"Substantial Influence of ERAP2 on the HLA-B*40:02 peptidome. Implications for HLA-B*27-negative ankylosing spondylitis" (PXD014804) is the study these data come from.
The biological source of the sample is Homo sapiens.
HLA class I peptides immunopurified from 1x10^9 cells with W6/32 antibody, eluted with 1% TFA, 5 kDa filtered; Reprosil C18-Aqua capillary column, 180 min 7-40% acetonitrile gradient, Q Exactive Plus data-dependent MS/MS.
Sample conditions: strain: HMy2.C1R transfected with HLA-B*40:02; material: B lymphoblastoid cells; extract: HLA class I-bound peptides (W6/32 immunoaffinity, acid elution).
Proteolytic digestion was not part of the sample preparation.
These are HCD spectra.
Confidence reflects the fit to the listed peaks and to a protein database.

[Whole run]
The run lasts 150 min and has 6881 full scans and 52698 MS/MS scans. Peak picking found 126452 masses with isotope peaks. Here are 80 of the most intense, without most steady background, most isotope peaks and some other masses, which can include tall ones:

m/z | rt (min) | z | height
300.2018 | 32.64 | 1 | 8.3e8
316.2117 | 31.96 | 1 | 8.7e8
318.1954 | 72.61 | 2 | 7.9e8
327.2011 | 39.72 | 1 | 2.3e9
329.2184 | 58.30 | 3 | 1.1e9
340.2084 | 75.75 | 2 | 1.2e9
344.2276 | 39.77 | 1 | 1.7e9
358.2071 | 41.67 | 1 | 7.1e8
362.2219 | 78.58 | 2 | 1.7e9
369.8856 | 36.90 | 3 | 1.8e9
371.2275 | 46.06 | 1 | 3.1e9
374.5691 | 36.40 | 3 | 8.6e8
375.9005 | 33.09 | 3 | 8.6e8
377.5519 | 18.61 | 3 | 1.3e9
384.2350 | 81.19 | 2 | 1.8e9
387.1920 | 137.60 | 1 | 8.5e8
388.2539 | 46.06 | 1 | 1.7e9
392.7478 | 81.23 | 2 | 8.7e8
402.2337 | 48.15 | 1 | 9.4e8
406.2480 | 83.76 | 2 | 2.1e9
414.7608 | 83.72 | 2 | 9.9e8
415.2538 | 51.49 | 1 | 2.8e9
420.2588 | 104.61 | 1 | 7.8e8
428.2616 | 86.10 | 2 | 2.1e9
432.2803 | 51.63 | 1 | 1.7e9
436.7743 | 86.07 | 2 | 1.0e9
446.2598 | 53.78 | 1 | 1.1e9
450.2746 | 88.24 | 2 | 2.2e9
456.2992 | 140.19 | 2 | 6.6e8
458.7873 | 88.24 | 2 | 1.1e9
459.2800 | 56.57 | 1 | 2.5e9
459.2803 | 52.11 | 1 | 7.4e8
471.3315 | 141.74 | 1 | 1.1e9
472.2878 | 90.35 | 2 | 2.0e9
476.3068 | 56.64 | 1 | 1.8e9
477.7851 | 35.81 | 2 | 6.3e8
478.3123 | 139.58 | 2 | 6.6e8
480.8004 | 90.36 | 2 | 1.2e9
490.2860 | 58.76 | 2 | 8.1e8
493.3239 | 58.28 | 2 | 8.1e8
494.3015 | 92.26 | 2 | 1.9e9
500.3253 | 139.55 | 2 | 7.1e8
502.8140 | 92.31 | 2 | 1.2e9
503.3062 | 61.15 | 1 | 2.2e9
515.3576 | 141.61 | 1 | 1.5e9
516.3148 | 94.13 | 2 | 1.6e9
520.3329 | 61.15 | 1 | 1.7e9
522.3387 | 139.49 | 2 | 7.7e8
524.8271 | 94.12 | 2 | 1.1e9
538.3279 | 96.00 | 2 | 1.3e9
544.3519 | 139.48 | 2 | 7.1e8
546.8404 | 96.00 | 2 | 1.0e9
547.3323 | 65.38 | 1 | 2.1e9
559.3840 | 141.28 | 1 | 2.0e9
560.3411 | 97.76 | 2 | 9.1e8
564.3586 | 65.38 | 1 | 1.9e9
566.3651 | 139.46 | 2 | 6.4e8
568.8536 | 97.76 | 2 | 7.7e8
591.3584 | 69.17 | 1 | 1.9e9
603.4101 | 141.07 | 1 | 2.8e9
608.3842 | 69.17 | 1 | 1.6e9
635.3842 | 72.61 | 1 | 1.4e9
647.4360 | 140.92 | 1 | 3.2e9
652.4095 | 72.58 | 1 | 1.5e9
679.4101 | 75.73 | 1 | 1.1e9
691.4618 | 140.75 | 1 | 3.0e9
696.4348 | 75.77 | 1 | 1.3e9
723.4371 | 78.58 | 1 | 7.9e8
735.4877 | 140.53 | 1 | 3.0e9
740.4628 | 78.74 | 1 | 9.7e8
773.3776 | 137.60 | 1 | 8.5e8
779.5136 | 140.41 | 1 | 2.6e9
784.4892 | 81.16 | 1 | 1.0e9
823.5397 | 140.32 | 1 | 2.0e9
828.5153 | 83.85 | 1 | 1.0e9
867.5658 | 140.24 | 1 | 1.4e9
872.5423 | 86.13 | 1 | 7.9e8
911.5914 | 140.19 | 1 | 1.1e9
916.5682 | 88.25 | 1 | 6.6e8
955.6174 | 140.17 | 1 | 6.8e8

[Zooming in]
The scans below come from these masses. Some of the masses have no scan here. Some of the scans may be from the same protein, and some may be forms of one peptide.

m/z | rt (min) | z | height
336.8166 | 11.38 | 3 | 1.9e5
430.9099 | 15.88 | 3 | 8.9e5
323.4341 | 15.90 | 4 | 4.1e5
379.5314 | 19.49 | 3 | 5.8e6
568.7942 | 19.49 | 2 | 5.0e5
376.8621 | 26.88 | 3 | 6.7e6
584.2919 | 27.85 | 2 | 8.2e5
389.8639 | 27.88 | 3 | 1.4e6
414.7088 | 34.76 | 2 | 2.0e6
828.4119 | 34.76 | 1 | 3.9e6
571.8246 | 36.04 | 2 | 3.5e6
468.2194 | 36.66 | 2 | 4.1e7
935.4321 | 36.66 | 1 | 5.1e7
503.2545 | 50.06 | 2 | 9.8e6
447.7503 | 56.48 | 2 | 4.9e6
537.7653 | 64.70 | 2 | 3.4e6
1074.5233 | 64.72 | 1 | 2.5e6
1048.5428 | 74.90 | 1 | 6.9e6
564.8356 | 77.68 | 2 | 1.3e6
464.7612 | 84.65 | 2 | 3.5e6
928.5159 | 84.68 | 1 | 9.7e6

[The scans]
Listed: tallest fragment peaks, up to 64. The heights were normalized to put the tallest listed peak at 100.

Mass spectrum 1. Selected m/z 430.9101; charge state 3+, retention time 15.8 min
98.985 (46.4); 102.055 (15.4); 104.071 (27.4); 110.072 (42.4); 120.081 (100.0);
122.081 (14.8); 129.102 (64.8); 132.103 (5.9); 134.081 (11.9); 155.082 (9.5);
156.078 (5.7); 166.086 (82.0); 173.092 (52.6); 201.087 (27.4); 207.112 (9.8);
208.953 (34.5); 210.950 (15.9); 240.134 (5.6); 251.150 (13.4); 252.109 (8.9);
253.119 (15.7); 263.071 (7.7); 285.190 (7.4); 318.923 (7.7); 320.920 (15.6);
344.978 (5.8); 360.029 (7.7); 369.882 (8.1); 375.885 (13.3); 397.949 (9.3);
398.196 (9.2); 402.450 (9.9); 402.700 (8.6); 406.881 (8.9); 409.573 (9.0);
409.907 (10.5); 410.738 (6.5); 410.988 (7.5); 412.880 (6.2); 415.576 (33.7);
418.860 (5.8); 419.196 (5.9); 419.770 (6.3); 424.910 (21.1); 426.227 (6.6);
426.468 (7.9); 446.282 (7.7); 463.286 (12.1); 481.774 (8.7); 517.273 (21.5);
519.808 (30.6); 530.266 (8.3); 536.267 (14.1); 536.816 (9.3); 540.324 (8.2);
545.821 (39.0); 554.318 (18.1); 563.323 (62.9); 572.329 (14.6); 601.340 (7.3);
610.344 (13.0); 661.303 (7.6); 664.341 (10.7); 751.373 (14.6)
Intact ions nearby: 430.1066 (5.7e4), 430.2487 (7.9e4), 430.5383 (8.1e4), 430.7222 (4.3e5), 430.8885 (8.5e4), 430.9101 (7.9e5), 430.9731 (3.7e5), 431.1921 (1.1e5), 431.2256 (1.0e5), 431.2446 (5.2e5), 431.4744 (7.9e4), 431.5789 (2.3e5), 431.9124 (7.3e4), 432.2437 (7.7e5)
Labelled peaks: E immonium at 102.06; F immonium at 120.08; y1 at 166.09; a2 at 173.09; b2 at 201.09; y2 at 253.12; b7^2+ at 419.77; precursor-H2O^3+ at 424.91; b8-H2O^2+ at 446.28; y8^2+ at 481.77; b9^2+ at 519.81; y9-H2O^2+ at 536.82; y9^2+ at 545.82; b10-H2O^2+ at 554.32; b10^2+ at 563.32; y10-H2O^2+ at 601.34; y10^2+ at 610.34
Best candidate: AEKKRPKAESF, probability 99%

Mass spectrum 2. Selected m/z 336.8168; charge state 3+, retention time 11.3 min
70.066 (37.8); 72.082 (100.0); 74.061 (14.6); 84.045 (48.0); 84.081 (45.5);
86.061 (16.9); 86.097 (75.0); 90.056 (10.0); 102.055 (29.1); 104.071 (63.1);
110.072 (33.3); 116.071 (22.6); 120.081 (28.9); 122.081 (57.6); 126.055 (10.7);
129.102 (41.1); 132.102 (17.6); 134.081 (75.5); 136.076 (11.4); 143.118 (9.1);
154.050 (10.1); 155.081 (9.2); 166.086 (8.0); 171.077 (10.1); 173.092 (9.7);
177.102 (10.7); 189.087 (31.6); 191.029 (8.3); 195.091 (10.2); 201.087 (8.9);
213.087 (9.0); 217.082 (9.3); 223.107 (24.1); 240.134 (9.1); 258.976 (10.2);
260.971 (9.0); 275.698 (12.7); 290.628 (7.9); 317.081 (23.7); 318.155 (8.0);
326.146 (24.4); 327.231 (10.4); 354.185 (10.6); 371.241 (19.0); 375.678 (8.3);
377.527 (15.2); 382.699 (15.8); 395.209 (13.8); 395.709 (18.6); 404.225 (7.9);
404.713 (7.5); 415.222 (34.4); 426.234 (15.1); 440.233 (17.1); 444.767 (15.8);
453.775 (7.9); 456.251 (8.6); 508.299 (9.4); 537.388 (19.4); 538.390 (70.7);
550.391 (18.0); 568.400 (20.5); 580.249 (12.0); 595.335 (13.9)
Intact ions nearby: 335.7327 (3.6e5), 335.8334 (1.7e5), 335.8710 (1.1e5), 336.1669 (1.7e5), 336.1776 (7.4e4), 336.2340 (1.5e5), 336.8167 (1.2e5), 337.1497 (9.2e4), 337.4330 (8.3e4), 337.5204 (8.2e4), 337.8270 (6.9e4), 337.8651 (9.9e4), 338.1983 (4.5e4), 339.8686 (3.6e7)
Labelled peaks: V immonium at 72.08; E-H2O immonium at 84.05; y1 at 90.06; a1 at 102.06; H immonium at 110.07; y2-H2O at 201.09; y5^2+ at 290.63; y6^2+ at 326.15; y7^2+ at 375.68; y5 at 580.25
Best candidate: EEVASHHEA, probability 95%

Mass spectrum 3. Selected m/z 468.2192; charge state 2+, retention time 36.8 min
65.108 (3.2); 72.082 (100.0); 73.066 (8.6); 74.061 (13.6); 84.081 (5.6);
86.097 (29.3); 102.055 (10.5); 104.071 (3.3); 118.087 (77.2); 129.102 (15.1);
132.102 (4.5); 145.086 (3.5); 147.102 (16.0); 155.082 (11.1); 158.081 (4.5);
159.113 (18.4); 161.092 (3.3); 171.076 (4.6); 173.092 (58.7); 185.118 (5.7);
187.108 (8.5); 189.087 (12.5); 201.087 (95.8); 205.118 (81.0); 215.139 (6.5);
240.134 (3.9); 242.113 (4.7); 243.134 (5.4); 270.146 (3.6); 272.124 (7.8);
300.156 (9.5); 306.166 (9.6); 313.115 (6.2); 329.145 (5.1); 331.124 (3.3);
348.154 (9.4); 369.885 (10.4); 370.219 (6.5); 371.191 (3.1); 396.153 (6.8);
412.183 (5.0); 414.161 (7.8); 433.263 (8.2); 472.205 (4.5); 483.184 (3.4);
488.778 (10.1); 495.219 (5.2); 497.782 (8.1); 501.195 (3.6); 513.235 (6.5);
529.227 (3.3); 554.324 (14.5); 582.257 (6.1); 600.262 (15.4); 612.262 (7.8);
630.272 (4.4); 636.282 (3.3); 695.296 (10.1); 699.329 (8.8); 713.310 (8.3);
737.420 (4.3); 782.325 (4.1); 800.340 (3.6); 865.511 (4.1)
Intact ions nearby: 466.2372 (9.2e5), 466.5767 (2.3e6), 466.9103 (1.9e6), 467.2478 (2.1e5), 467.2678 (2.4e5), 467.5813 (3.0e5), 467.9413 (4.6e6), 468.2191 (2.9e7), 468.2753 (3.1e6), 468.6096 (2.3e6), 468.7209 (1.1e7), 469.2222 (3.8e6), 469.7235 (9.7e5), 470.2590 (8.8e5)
Labelled peaks: V immonium at 72.08; T immonium at 74.06; E immonium at 102.06; y1 at 118.09; internal-TS-CO at 161.09; internal-TS-H2O at 171.08; a2 at 173.09; y2-H2O at 187.11; internal-TS at 189.09; b2 at 201.09; y2 at 205.12; internal-VGD at 272.12; b3 at 300.16; y3 at 306.17; internal-VGDG at 329.15; internal-GDGT at 331.12; b5 at 472.21; b6 at 529.23; b7-H2O at 612.26; b7 at 630.27; y7 at 636.28; b8-H2O at 713.31; b9-H2O at 800.34
Best candidate: AEVGDGTTSV, probability 99%

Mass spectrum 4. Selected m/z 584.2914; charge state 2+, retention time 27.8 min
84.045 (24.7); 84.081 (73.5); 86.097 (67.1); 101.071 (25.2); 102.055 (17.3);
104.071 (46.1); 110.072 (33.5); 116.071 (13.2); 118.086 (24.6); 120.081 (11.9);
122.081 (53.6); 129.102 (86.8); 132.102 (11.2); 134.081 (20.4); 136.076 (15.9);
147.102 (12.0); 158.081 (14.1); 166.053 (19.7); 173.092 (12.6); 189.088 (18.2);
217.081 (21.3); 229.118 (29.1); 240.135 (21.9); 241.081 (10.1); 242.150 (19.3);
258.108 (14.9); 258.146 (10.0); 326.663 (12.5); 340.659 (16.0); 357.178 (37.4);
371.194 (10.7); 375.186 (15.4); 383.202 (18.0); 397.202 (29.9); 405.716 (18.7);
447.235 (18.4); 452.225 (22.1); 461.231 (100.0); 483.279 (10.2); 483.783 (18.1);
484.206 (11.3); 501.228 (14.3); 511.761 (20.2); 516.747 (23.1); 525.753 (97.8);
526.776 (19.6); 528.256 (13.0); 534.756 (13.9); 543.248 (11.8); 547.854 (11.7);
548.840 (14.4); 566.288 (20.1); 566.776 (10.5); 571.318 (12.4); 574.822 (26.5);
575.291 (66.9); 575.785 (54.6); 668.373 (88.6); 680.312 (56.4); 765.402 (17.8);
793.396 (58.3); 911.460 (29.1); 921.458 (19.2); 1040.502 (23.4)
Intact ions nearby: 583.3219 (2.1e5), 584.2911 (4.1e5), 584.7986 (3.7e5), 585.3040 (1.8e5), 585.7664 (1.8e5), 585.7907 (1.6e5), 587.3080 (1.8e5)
Labelled peaks: E-H2O immonium at 84.05; L/I immonium at 86.10; Q immonium at 101.07; a1 at 102.06; H immonium at 110.07; y1 at 118.09; y2-H2O at 229.12; b2-H2O at 241.08; internal-LQ at 242.15; internal-QE at 258.11; b5^2+ at 340.66; y3-H2O at 357.18; internal-LQE at 371.19; y3 at 375.19; b6^2+ at 397.20; b7-H2O^2+ at 452.23; b7^2+ at 461.23; b8-H2O^2+ at 516.75; b8^2+ at 525.75; b4 at 543.25; precursor-H2O^2+ at 575.29; precursor-NH3^2+ at 575.79; b5 at 680.31; a6 at 765.40; b6 at 793.40; b7 at 921.46
Best candidate: EERQHLQEV, probability 98%

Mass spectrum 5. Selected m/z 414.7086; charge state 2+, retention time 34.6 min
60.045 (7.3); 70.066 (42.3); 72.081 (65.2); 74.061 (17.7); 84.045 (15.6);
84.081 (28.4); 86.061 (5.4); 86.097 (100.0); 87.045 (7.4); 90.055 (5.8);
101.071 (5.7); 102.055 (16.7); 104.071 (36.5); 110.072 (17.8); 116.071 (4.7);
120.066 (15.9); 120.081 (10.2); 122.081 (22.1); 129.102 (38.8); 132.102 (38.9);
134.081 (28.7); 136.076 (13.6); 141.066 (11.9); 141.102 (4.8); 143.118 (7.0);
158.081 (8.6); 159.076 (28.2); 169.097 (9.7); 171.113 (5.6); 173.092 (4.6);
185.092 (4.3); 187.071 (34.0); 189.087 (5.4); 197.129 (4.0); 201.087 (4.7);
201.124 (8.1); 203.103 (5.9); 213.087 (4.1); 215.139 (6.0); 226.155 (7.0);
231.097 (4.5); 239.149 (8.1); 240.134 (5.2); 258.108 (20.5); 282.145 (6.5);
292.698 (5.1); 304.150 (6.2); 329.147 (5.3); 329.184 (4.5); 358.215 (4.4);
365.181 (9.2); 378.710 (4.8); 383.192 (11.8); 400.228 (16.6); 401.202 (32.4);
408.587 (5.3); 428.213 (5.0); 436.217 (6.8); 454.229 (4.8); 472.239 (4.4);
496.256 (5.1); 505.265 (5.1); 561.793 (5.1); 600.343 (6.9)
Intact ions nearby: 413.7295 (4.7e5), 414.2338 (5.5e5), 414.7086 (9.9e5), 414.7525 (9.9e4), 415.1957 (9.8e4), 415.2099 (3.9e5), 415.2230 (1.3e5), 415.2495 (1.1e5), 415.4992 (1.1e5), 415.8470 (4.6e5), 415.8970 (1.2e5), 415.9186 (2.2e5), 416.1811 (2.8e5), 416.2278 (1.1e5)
Labelled peaks: S immonium at 60.05; P immonium at 70.07; V immonium at 72.08; T immonium at 74.06; E-H2O immonium at 84.05; y1-H2O at 102.06; y1 at 120.07; a2 at 159.08; b2 at 187.07; y2-H2O at 189.09; b3 at 258.11; internal-PPS at 282.15; y3 at 304.15; y4-H2O at 383.19; y4 at 401.20; b5 at 428.21; y5-H2O at 454.23; y5 at 472.24
Best candidate: GEAVAPPST, probability 99%

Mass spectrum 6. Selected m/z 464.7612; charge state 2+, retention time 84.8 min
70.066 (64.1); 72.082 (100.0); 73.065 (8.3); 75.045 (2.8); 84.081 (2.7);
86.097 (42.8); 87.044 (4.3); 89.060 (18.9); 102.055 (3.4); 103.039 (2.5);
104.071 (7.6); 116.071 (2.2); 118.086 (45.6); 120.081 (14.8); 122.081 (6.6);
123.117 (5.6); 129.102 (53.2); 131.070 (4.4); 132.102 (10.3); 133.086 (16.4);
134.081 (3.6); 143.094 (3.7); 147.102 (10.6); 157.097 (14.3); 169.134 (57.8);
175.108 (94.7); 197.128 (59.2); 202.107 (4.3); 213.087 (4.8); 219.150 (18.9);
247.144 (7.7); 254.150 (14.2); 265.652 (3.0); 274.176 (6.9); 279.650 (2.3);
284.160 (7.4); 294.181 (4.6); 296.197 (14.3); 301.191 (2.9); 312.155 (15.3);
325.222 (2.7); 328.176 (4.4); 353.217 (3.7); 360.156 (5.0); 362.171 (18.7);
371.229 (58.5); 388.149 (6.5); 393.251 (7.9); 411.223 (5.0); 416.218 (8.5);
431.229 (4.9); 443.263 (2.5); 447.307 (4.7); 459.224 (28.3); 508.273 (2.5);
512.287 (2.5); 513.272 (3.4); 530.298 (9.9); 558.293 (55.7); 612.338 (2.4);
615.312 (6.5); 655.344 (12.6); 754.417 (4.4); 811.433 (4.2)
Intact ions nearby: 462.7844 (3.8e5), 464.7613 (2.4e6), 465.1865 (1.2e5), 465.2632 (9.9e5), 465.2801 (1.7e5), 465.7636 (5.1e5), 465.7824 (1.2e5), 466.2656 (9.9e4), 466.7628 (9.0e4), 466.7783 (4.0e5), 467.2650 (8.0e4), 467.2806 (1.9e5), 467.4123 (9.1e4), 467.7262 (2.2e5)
Labelled peaks: P immonium at 70.07; V immonium at 72.08; y1 at 118.09; F immonium at 120.08; y2-H2O at 157.10; internal-PV-CO at 169.13; y2 at 175.11; internal-PV at 197.13; internal-DP at 213.09; a2 at 219.15; b2 at 247.14; internal-PVG at 254.15; y3 at 274.18; internal-PVP at 294.18; internal-VPV at 296.20; internal-DPV at 312.16; y4-H2O at 353.22; internal-FDP at 360.16; b3 at 362.17; y4 at 371.23; internal-PVPV at 393.25; a4 at 431.23; b4 at 459.22; a5 at 530.30; b5 at 558.29; b6 at 655.34; b7 at 754.42; b8 at 811.43
Best candidate: VFDPVPVGV, probability 99%

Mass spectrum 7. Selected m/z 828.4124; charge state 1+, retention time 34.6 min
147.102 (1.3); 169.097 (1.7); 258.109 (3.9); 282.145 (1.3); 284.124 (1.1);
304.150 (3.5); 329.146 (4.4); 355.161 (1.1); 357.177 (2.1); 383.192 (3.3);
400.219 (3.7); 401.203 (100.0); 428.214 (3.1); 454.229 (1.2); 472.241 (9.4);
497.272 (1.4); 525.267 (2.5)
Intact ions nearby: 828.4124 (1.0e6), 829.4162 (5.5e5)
Same neutral mass as scan 5, in a different charge state and at about the same time. Recurring here: that scan's b3, b5, y3, y4 and y5.
Labelled peaks: internal-AP at 169.10; b3 at 258.11; internal-PPS at 282.15; y3 at 304.15; b4 at 357.18; y4-H2O at 383.19; a5 at 400.22; y4 at 401.20; b5 at 428.21; y5-H2O at 454.23; y5 at 472.24; a6 at 497.27; b6 at 525.27
Best candidate: GEAVAPPST, probability 99%

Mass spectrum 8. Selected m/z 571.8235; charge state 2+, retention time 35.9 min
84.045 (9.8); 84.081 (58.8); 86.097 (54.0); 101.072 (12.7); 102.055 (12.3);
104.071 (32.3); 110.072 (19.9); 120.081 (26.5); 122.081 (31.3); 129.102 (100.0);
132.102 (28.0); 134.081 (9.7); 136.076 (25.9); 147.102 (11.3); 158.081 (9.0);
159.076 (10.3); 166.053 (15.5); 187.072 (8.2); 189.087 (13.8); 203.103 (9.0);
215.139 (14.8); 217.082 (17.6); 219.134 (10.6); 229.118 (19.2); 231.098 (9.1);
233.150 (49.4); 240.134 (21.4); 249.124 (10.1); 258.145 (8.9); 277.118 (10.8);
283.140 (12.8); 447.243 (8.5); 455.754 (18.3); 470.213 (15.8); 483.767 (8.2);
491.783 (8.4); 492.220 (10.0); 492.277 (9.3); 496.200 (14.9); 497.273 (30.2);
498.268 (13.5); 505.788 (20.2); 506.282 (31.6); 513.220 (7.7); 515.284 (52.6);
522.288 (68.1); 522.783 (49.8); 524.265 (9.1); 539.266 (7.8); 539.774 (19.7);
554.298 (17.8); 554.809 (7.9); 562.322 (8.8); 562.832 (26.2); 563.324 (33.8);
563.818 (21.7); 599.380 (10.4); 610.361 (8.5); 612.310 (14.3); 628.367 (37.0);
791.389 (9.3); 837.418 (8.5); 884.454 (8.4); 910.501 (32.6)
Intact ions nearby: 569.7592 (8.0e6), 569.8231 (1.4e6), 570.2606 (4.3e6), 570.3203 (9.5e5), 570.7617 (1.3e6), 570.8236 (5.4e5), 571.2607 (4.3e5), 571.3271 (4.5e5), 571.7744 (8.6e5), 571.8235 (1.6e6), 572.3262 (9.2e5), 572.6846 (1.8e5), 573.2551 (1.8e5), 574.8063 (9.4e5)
Labelled peaks: E-H2O immonium at 84.05; K-NH3 immonium at 84.08; L/I immonium at 86.10; Q immonium at 101.07; E immonium at 102.06; y1 at 132.10; y2-H2O at 215.14; y2 at 233.15; b2-H2O at 240.13; b2 at 258.15; internal-PGQ at 283.14; b8-NH3^2+ at 447.24; b8^2+ at 455.75; b4-H2O at 497.27; b9^2+ at 506.28; b4 at 515.28; b5-H2O at 610.36; b5 at 628.37; b8 at 910.50
Best candidate: KEKELPGQTL, probability 99%

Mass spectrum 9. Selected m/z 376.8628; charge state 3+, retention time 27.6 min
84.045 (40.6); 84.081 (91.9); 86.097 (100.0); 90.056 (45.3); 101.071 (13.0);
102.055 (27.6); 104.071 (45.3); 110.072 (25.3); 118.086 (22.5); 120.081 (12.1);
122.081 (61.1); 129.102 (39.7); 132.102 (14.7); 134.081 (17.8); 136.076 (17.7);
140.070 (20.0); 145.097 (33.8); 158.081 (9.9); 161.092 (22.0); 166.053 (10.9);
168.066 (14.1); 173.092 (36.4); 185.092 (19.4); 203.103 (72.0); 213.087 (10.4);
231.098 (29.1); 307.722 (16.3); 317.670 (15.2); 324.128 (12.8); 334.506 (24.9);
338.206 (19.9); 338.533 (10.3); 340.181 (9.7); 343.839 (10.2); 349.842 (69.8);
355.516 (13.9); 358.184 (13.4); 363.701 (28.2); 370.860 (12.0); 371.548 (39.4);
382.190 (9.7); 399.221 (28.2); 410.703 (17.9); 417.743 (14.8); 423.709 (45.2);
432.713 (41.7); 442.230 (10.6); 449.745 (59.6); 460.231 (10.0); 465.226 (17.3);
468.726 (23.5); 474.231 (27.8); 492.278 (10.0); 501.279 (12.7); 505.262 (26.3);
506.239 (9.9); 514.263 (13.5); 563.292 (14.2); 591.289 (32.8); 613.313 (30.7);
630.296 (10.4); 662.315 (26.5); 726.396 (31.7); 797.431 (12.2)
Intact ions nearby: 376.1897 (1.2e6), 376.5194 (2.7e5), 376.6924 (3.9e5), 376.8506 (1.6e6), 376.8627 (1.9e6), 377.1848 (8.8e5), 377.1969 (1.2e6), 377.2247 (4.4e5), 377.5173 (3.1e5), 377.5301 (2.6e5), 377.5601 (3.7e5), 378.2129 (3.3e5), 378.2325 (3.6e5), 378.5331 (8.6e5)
Labelled peaks: E-H2O immonium at 84.05; K-NH3 immonium at 84.08; L/I immonium at 86.10; E immonium at 102.06; Y immonium at 136.08; y1 at 166.05; a2 at 203.10; b2-H2O at 213.09; b2 at 231.10; y5^2+ at 363.70; precursor-H2O^3+ at 370.86; y6^2+ at 399.22; y7-CH4SO^2+ at 417.74; y7^2+ at 449.75; y8-H2O^2+ at 505.26; y8^2+ at 514.26; y4 at 613.31; y5 at 726.40; y6 at 797.43
Best candidate: TETALYRKM(+15.99), probability 99%

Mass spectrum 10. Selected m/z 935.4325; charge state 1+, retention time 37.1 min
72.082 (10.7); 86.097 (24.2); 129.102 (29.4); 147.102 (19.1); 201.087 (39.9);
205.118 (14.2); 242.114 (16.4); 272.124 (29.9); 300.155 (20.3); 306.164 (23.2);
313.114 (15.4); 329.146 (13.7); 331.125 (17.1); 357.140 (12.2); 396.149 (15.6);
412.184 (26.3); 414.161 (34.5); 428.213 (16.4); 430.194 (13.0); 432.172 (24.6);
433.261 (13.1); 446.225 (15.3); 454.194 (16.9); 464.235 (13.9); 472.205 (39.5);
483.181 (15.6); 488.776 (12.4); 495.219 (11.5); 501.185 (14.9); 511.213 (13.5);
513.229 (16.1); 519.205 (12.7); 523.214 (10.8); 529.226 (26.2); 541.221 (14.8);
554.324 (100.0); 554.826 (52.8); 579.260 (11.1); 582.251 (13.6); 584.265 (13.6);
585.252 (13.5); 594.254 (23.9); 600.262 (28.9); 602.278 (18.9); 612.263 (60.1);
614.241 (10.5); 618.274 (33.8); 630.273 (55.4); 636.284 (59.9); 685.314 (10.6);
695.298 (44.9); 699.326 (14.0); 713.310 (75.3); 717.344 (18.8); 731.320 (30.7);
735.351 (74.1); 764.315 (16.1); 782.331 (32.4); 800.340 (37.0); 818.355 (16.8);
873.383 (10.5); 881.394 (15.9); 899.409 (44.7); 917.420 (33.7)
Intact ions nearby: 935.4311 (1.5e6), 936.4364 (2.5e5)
The same neutral mass as scan 3, in a different charge state and at about the same time. Recurring here: scan 3's b2, b3, b5, b6, b7, y2, y3 and y7.
Labelled peaks: V immonium at 72.08; b2 at 201.09; y2 at 205.12; internal-VGD at 272.12; b3 at 300.16; y3 at 306.16; internal-VGDG at 329.15; internal-GDGT at 331.13; y5-H2O at 446.23; b5-H2O at 454.19; y5 at 464.24; b5 at 472.21; b6-H2O at 511.21; b6 at 529.23; y6 at 579.26; a7 at 602.28; b7-H2O at 612.26; y7-H2O at 618.27; b7 at 630.27; y7 at 636.28; b8-H2O at 713.31; y8-H2O at 717.34; b8 at 731.32; y8 at 735.35; b9-H2O at 800.34; b9 at 818.36; precursor-H2O at 917.42
Best candidate: AEVGDGTTSV, probability 99%

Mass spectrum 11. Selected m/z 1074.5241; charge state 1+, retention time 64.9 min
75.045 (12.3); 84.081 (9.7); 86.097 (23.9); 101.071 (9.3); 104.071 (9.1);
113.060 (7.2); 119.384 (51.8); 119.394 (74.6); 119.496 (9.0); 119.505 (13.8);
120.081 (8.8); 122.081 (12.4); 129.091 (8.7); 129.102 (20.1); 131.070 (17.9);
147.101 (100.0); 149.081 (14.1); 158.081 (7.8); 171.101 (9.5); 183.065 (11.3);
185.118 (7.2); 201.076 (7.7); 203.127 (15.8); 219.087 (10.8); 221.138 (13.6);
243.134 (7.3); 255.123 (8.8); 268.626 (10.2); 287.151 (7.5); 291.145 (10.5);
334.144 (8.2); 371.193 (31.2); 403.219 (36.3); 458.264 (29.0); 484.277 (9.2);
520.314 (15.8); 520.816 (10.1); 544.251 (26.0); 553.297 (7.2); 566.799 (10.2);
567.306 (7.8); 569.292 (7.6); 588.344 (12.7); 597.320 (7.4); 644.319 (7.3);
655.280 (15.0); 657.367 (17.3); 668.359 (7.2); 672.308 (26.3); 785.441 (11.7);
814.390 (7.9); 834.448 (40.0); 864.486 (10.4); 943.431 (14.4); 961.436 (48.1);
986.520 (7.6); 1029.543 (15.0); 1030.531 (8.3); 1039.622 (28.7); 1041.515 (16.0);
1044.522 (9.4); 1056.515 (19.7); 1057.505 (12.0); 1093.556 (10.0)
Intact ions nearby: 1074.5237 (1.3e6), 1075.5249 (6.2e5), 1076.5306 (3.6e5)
Labelled peaks: L/I immonium at 86.10; Q immonium at 101.07; b2 at 243.13; b3 at 371.19; b4 at 484.28; b5-H2O at 553.30; b7 at 814.39; b8 at 943.43; y8 at 961.44; precursor-H2O at 1056.52; precursor-NH3 at 1057.51
Best candidate: LEQLSQDEL, probability 90%

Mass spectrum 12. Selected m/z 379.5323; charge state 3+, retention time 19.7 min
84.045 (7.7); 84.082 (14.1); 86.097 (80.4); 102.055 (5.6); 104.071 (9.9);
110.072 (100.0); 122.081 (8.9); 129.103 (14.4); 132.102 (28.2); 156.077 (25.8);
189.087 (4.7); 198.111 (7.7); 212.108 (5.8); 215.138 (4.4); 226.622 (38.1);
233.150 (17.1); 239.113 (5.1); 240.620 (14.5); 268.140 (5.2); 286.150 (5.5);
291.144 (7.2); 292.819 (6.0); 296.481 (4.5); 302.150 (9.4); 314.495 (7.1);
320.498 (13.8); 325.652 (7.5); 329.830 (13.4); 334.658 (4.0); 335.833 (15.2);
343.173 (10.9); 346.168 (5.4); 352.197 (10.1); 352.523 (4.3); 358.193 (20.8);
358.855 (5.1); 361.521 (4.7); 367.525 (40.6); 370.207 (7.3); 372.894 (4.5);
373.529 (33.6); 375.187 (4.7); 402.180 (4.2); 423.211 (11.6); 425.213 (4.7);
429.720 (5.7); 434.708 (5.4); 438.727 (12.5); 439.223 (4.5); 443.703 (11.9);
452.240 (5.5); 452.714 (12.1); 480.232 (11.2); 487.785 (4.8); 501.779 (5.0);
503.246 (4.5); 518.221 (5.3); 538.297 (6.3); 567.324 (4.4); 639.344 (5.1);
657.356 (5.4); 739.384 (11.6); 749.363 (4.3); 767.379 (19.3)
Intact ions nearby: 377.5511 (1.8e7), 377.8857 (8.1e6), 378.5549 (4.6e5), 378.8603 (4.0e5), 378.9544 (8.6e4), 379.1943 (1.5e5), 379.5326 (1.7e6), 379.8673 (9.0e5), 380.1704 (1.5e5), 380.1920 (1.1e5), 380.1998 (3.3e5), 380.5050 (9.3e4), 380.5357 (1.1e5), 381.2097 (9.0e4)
Labelled peaks: E-H2O immonium at 84.05; L/I immonium at 86.10; E immonium at 102.06; H immonium at 110.07; y1 at 132.10; internal-TS at 189.09; y2-H2O at 215.14; y2 at 233.15; internal-HT at 239.11; b4^2+ at 240.62; b2-H2O at 268.14; b2 at 286.15; b5^2+ at 291.14; b6-H2O^2+ at 325.65; b6^2+ at 334.66; b3 at 343.17; y3-H2O at 352.20; y3 at 370.21; precursor-H2O^3+ at 373.53; b7-H2O^2+ at 375.19; internal-HTSV at 425.21; a4 at 452.24; b4 at 480.23; b9^2+ at 503.25; y5-H2O at 538.30; y6-H2O at 639.34; y6 at 657.36; a7 at 739.38; b7-H2O at 749.36; b7 at 767.38
Best candidate: REGHTSVHTL, probability 99%

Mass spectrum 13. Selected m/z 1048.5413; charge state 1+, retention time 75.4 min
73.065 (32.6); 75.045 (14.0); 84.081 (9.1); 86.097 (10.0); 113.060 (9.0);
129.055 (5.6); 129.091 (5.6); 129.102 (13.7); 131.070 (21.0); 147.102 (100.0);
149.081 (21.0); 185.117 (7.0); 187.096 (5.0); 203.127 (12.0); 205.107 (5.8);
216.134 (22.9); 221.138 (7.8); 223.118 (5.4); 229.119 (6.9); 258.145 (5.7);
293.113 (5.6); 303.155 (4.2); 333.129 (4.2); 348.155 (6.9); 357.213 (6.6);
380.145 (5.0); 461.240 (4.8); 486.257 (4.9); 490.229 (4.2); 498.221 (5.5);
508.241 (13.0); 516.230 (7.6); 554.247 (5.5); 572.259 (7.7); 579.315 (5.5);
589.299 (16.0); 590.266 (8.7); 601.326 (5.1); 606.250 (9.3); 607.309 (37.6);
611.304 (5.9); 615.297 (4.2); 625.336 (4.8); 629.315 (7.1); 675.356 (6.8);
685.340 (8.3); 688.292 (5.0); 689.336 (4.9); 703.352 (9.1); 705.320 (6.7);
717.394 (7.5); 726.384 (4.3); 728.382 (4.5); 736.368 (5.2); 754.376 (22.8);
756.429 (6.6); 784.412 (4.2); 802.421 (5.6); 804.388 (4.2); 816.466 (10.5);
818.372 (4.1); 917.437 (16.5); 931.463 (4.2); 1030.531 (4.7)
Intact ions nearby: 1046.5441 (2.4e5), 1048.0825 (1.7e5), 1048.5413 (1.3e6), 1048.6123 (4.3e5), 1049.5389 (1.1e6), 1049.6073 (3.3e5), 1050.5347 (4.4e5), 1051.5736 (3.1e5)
Labelled peaks: K-NH3 immonium at 84.08; L/I immonium at 86.10; b2 at 293.11; b3 at 380.15; b4-H2O at 490.23; b4 at 508.24; a5 at 579.32; b5-H2O at 589.30; b5 at 607.31; a6 at 726.38; b6-H2O at 736.37; b6 at 754.38; y6 at 756.43; b7 at 917.44; precursor-H2O at 1030.53
Best candidate: YESKVFYL, probability 90%

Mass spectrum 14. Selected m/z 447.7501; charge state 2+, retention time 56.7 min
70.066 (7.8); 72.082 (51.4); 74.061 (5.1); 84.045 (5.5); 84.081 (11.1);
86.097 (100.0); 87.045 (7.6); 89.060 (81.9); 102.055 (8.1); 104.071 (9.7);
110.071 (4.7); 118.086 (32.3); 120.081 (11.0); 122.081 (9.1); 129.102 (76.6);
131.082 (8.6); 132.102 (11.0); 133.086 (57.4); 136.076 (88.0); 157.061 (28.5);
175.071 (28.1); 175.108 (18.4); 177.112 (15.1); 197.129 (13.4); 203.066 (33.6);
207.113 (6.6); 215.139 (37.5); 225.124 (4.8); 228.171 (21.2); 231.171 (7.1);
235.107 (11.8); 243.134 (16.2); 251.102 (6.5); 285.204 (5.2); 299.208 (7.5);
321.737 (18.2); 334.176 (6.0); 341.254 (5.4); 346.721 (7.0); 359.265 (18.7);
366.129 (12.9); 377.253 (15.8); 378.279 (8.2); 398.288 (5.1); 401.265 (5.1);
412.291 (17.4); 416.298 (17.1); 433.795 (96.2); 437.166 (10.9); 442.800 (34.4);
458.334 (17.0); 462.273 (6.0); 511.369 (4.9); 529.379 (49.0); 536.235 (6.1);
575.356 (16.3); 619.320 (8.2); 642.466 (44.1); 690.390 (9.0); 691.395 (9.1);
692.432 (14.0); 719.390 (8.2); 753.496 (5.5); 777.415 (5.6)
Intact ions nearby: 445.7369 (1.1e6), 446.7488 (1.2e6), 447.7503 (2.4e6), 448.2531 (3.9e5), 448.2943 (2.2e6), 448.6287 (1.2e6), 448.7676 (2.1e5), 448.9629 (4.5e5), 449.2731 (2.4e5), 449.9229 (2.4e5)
Labelled peaks: V immonium at 72.08; K-NH3 immonium at 84.08; L/I immonium at 86.10; y1 at 118.09; Y immonium at 136.08; a2 at 175.07; b2 at 203.07; y2 at 231.17; internal-AVK at 299.21; internal-YAV at 334.18; y3-H2O at 341.25; y6^2+ at 346.72; y3 at 359.27; b3 at 366.13; internal-AVKI at 412.29; b4 at 437.17; y4 at 458.33; internal-YAVK at 462.27; b5 at 536.24; y6 at 692.43; b7 at 777.42
Best candidate: SDYAVKIV, probability 99%

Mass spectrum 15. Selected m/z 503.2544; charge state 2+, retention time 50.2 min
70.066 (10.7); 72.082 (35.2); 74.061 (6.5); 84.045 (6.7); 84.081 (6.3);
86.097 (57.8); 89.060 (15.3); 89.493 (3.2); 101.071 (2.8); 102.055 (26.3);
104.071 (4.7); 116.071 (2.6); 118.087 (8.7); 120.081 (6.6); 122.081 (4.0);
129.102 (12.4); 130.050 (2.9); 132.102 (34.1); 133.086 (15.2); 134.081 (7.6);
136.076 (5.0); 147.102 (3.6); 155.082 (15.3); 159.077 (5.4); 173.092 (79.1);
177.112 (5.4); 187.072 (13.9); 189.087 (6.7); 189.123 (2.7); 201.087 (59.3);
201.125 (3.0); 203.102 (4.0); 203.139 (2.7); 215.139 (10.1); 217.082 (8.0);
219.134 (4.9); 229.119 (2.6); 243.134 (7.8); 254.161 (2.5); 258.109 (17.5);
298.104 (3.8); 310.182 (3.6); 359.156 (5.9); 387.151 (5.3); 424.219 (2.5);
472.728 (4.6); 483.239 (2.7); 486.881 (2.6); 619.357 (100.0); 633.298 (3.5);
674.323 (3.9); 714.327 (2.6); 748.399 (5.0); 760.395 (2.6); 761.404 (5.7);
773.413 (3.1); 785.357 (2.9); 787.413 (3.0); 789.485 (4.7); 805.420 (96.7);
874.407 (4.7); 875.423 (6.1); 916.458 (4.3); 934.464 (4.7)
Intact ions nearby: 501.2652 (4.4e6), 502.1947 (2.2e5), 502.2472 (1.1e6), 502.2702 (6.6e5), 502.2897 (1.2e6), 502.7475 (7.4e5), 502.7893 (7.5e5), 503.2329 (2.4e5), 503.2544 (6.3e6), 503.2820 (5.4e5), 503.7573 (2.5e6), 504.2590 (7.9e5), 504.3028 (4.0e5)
Labelled peaks: P immonium at 70.07; E-H2O immonium at 84.05; L/I immonium at 86.10; E immonium at 102.06; y1 at 132.10; Y immonium at 136.08; internal-EG-CO at 159.08; a2 at 173.09; internal-EG at 187.07; b2 at 201.09; y2 at 203.14; internal-PR at 254.16; b3 at 258.11; y5^2+ at 310.18; a4 at 359.16; b4 at 387.15; y5 at 619.36; y6 at 748.40; b7-H2O at 785.36; y7-H2O at 787.41; y7 at 805.42; b8 at 874.41; y8-H2O at 916.46; y8 at 934.46
Best candidate: AEGEPRYAL, probability 99%

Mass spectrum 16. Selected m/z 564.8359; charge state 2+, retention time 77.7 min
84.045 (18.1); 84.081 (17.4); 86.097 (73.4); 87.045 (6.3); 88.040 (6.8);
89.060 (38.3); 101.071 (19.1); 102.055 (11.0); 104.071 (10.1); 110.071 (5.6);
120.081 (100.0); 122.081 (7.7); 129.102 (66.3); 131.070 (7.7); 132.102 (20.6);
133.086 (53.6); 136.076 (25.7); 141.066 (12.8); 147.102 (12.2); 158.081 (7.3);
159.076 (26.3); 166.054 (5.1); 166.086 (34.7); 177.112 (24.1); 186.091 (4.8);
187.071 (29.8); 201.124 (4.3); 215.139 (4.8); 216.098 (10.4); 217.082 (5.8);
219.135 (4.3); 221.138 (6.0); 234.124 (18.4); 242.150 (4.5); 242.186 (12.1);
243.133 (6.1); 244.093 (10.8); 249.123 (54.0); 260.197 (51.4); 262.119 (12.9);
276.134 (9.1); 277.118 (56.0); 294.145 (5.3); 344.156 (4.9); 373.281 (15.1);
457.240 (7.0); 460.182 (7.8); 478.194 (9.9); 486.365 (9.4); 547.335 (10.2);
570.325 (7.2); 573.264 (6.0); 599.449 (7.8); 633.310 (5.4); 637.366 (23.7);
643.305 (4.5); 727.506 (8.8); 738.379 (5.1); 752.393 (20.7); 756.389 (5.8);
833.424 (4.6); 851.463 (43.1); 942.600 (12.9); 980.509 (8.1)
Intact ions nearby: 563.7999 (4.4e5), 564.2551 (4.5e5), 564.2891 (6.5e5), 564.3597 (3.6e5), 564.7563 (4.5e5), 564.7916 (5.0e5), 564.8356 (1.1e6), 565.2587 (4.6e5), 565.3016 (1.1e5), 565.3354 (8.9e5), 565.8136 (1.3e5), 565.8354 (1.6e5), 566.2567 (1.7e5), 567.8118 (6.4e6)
Labelled peaks: E-H2O immonium at 84.05; K-NH3 immonium at 84.08; L/I immonium at 86.10; Q immonium at 101.07; E immonium at 102.06; y1 at 132.10; a2 at 159.08; b2 at 187.07; y2-H2O at 242.19; y2 at 260.20; internal-SQQ at 344.16; y3 at 373.28; internal-SQQL at 457.24; y4 at 486.37; y5 at 599.45; b6 at 643.31; y6 at 727.51; b7-H2O at 738.38; b7 at 756.39; b8-H2O at 851.46; y8 at 942.60
Best candidate: GESQQLIIKL, probability 99%

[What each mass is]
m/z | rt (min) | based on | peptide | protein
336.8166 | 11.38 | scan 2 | EEVASHHEA | GLE1
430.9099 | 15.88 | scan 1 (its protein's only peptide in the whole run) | AEKKRPKAESF | APEH (rests on one peptide)
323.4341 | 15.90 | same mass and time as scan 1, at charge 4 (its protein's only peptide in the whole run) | AEKKRPKAESF | APEH (rests on one peptide)
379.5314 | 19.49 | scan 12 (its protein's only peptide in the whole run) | REGHTSVHTL | SPG7 (rests on one peptide)
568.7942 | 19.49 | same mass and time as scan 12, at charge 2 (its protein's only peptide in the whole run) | REGHTSVHTL | SPG7 (rests on one peptide)
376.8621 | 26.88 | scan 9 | TETALYRKM(+15.99) | FKBP8
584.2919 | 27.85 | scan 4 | EERQHLQEV | DDB1
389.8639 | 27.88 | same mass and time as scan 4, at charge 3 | EERQHLQEV | DDB1
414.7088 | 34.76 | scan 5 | GEAVAPPST | SYVN1
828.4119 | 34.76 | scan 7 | GEAVAPPST | SYVN1
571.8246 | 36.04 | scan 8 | KEKELPGQTL | SCRIB
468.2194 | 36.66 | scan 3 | AEVGDGTTSV | CCT7
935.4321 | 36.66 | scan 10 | AEVGDGTTSV | CCT7
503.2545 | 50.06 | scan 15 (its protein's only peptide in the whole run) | AEGEPRYAL | MYG1 (rests on one peptide)
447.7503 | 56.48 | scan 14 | SDYAVKIV | PRMT1
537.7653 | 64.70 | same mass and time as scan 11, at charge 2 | LEQLSQDEL | NLRP2 (or a close relative)
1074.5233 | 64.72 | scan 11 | LEQLSQDEL | NLRP2 (or a close relative)
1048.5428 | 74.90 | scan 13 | YESKVFYL | YWHAG (or a close relative)
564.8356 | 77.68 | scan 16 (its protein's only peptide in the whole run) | GESQQLIIKL | TRAPPC9 (rests on one peptide)
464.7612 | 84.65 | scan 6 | VFDPVPVGV | DHX9
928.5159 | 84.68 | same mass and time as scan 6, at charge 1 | VFDPVPVGV | DHX9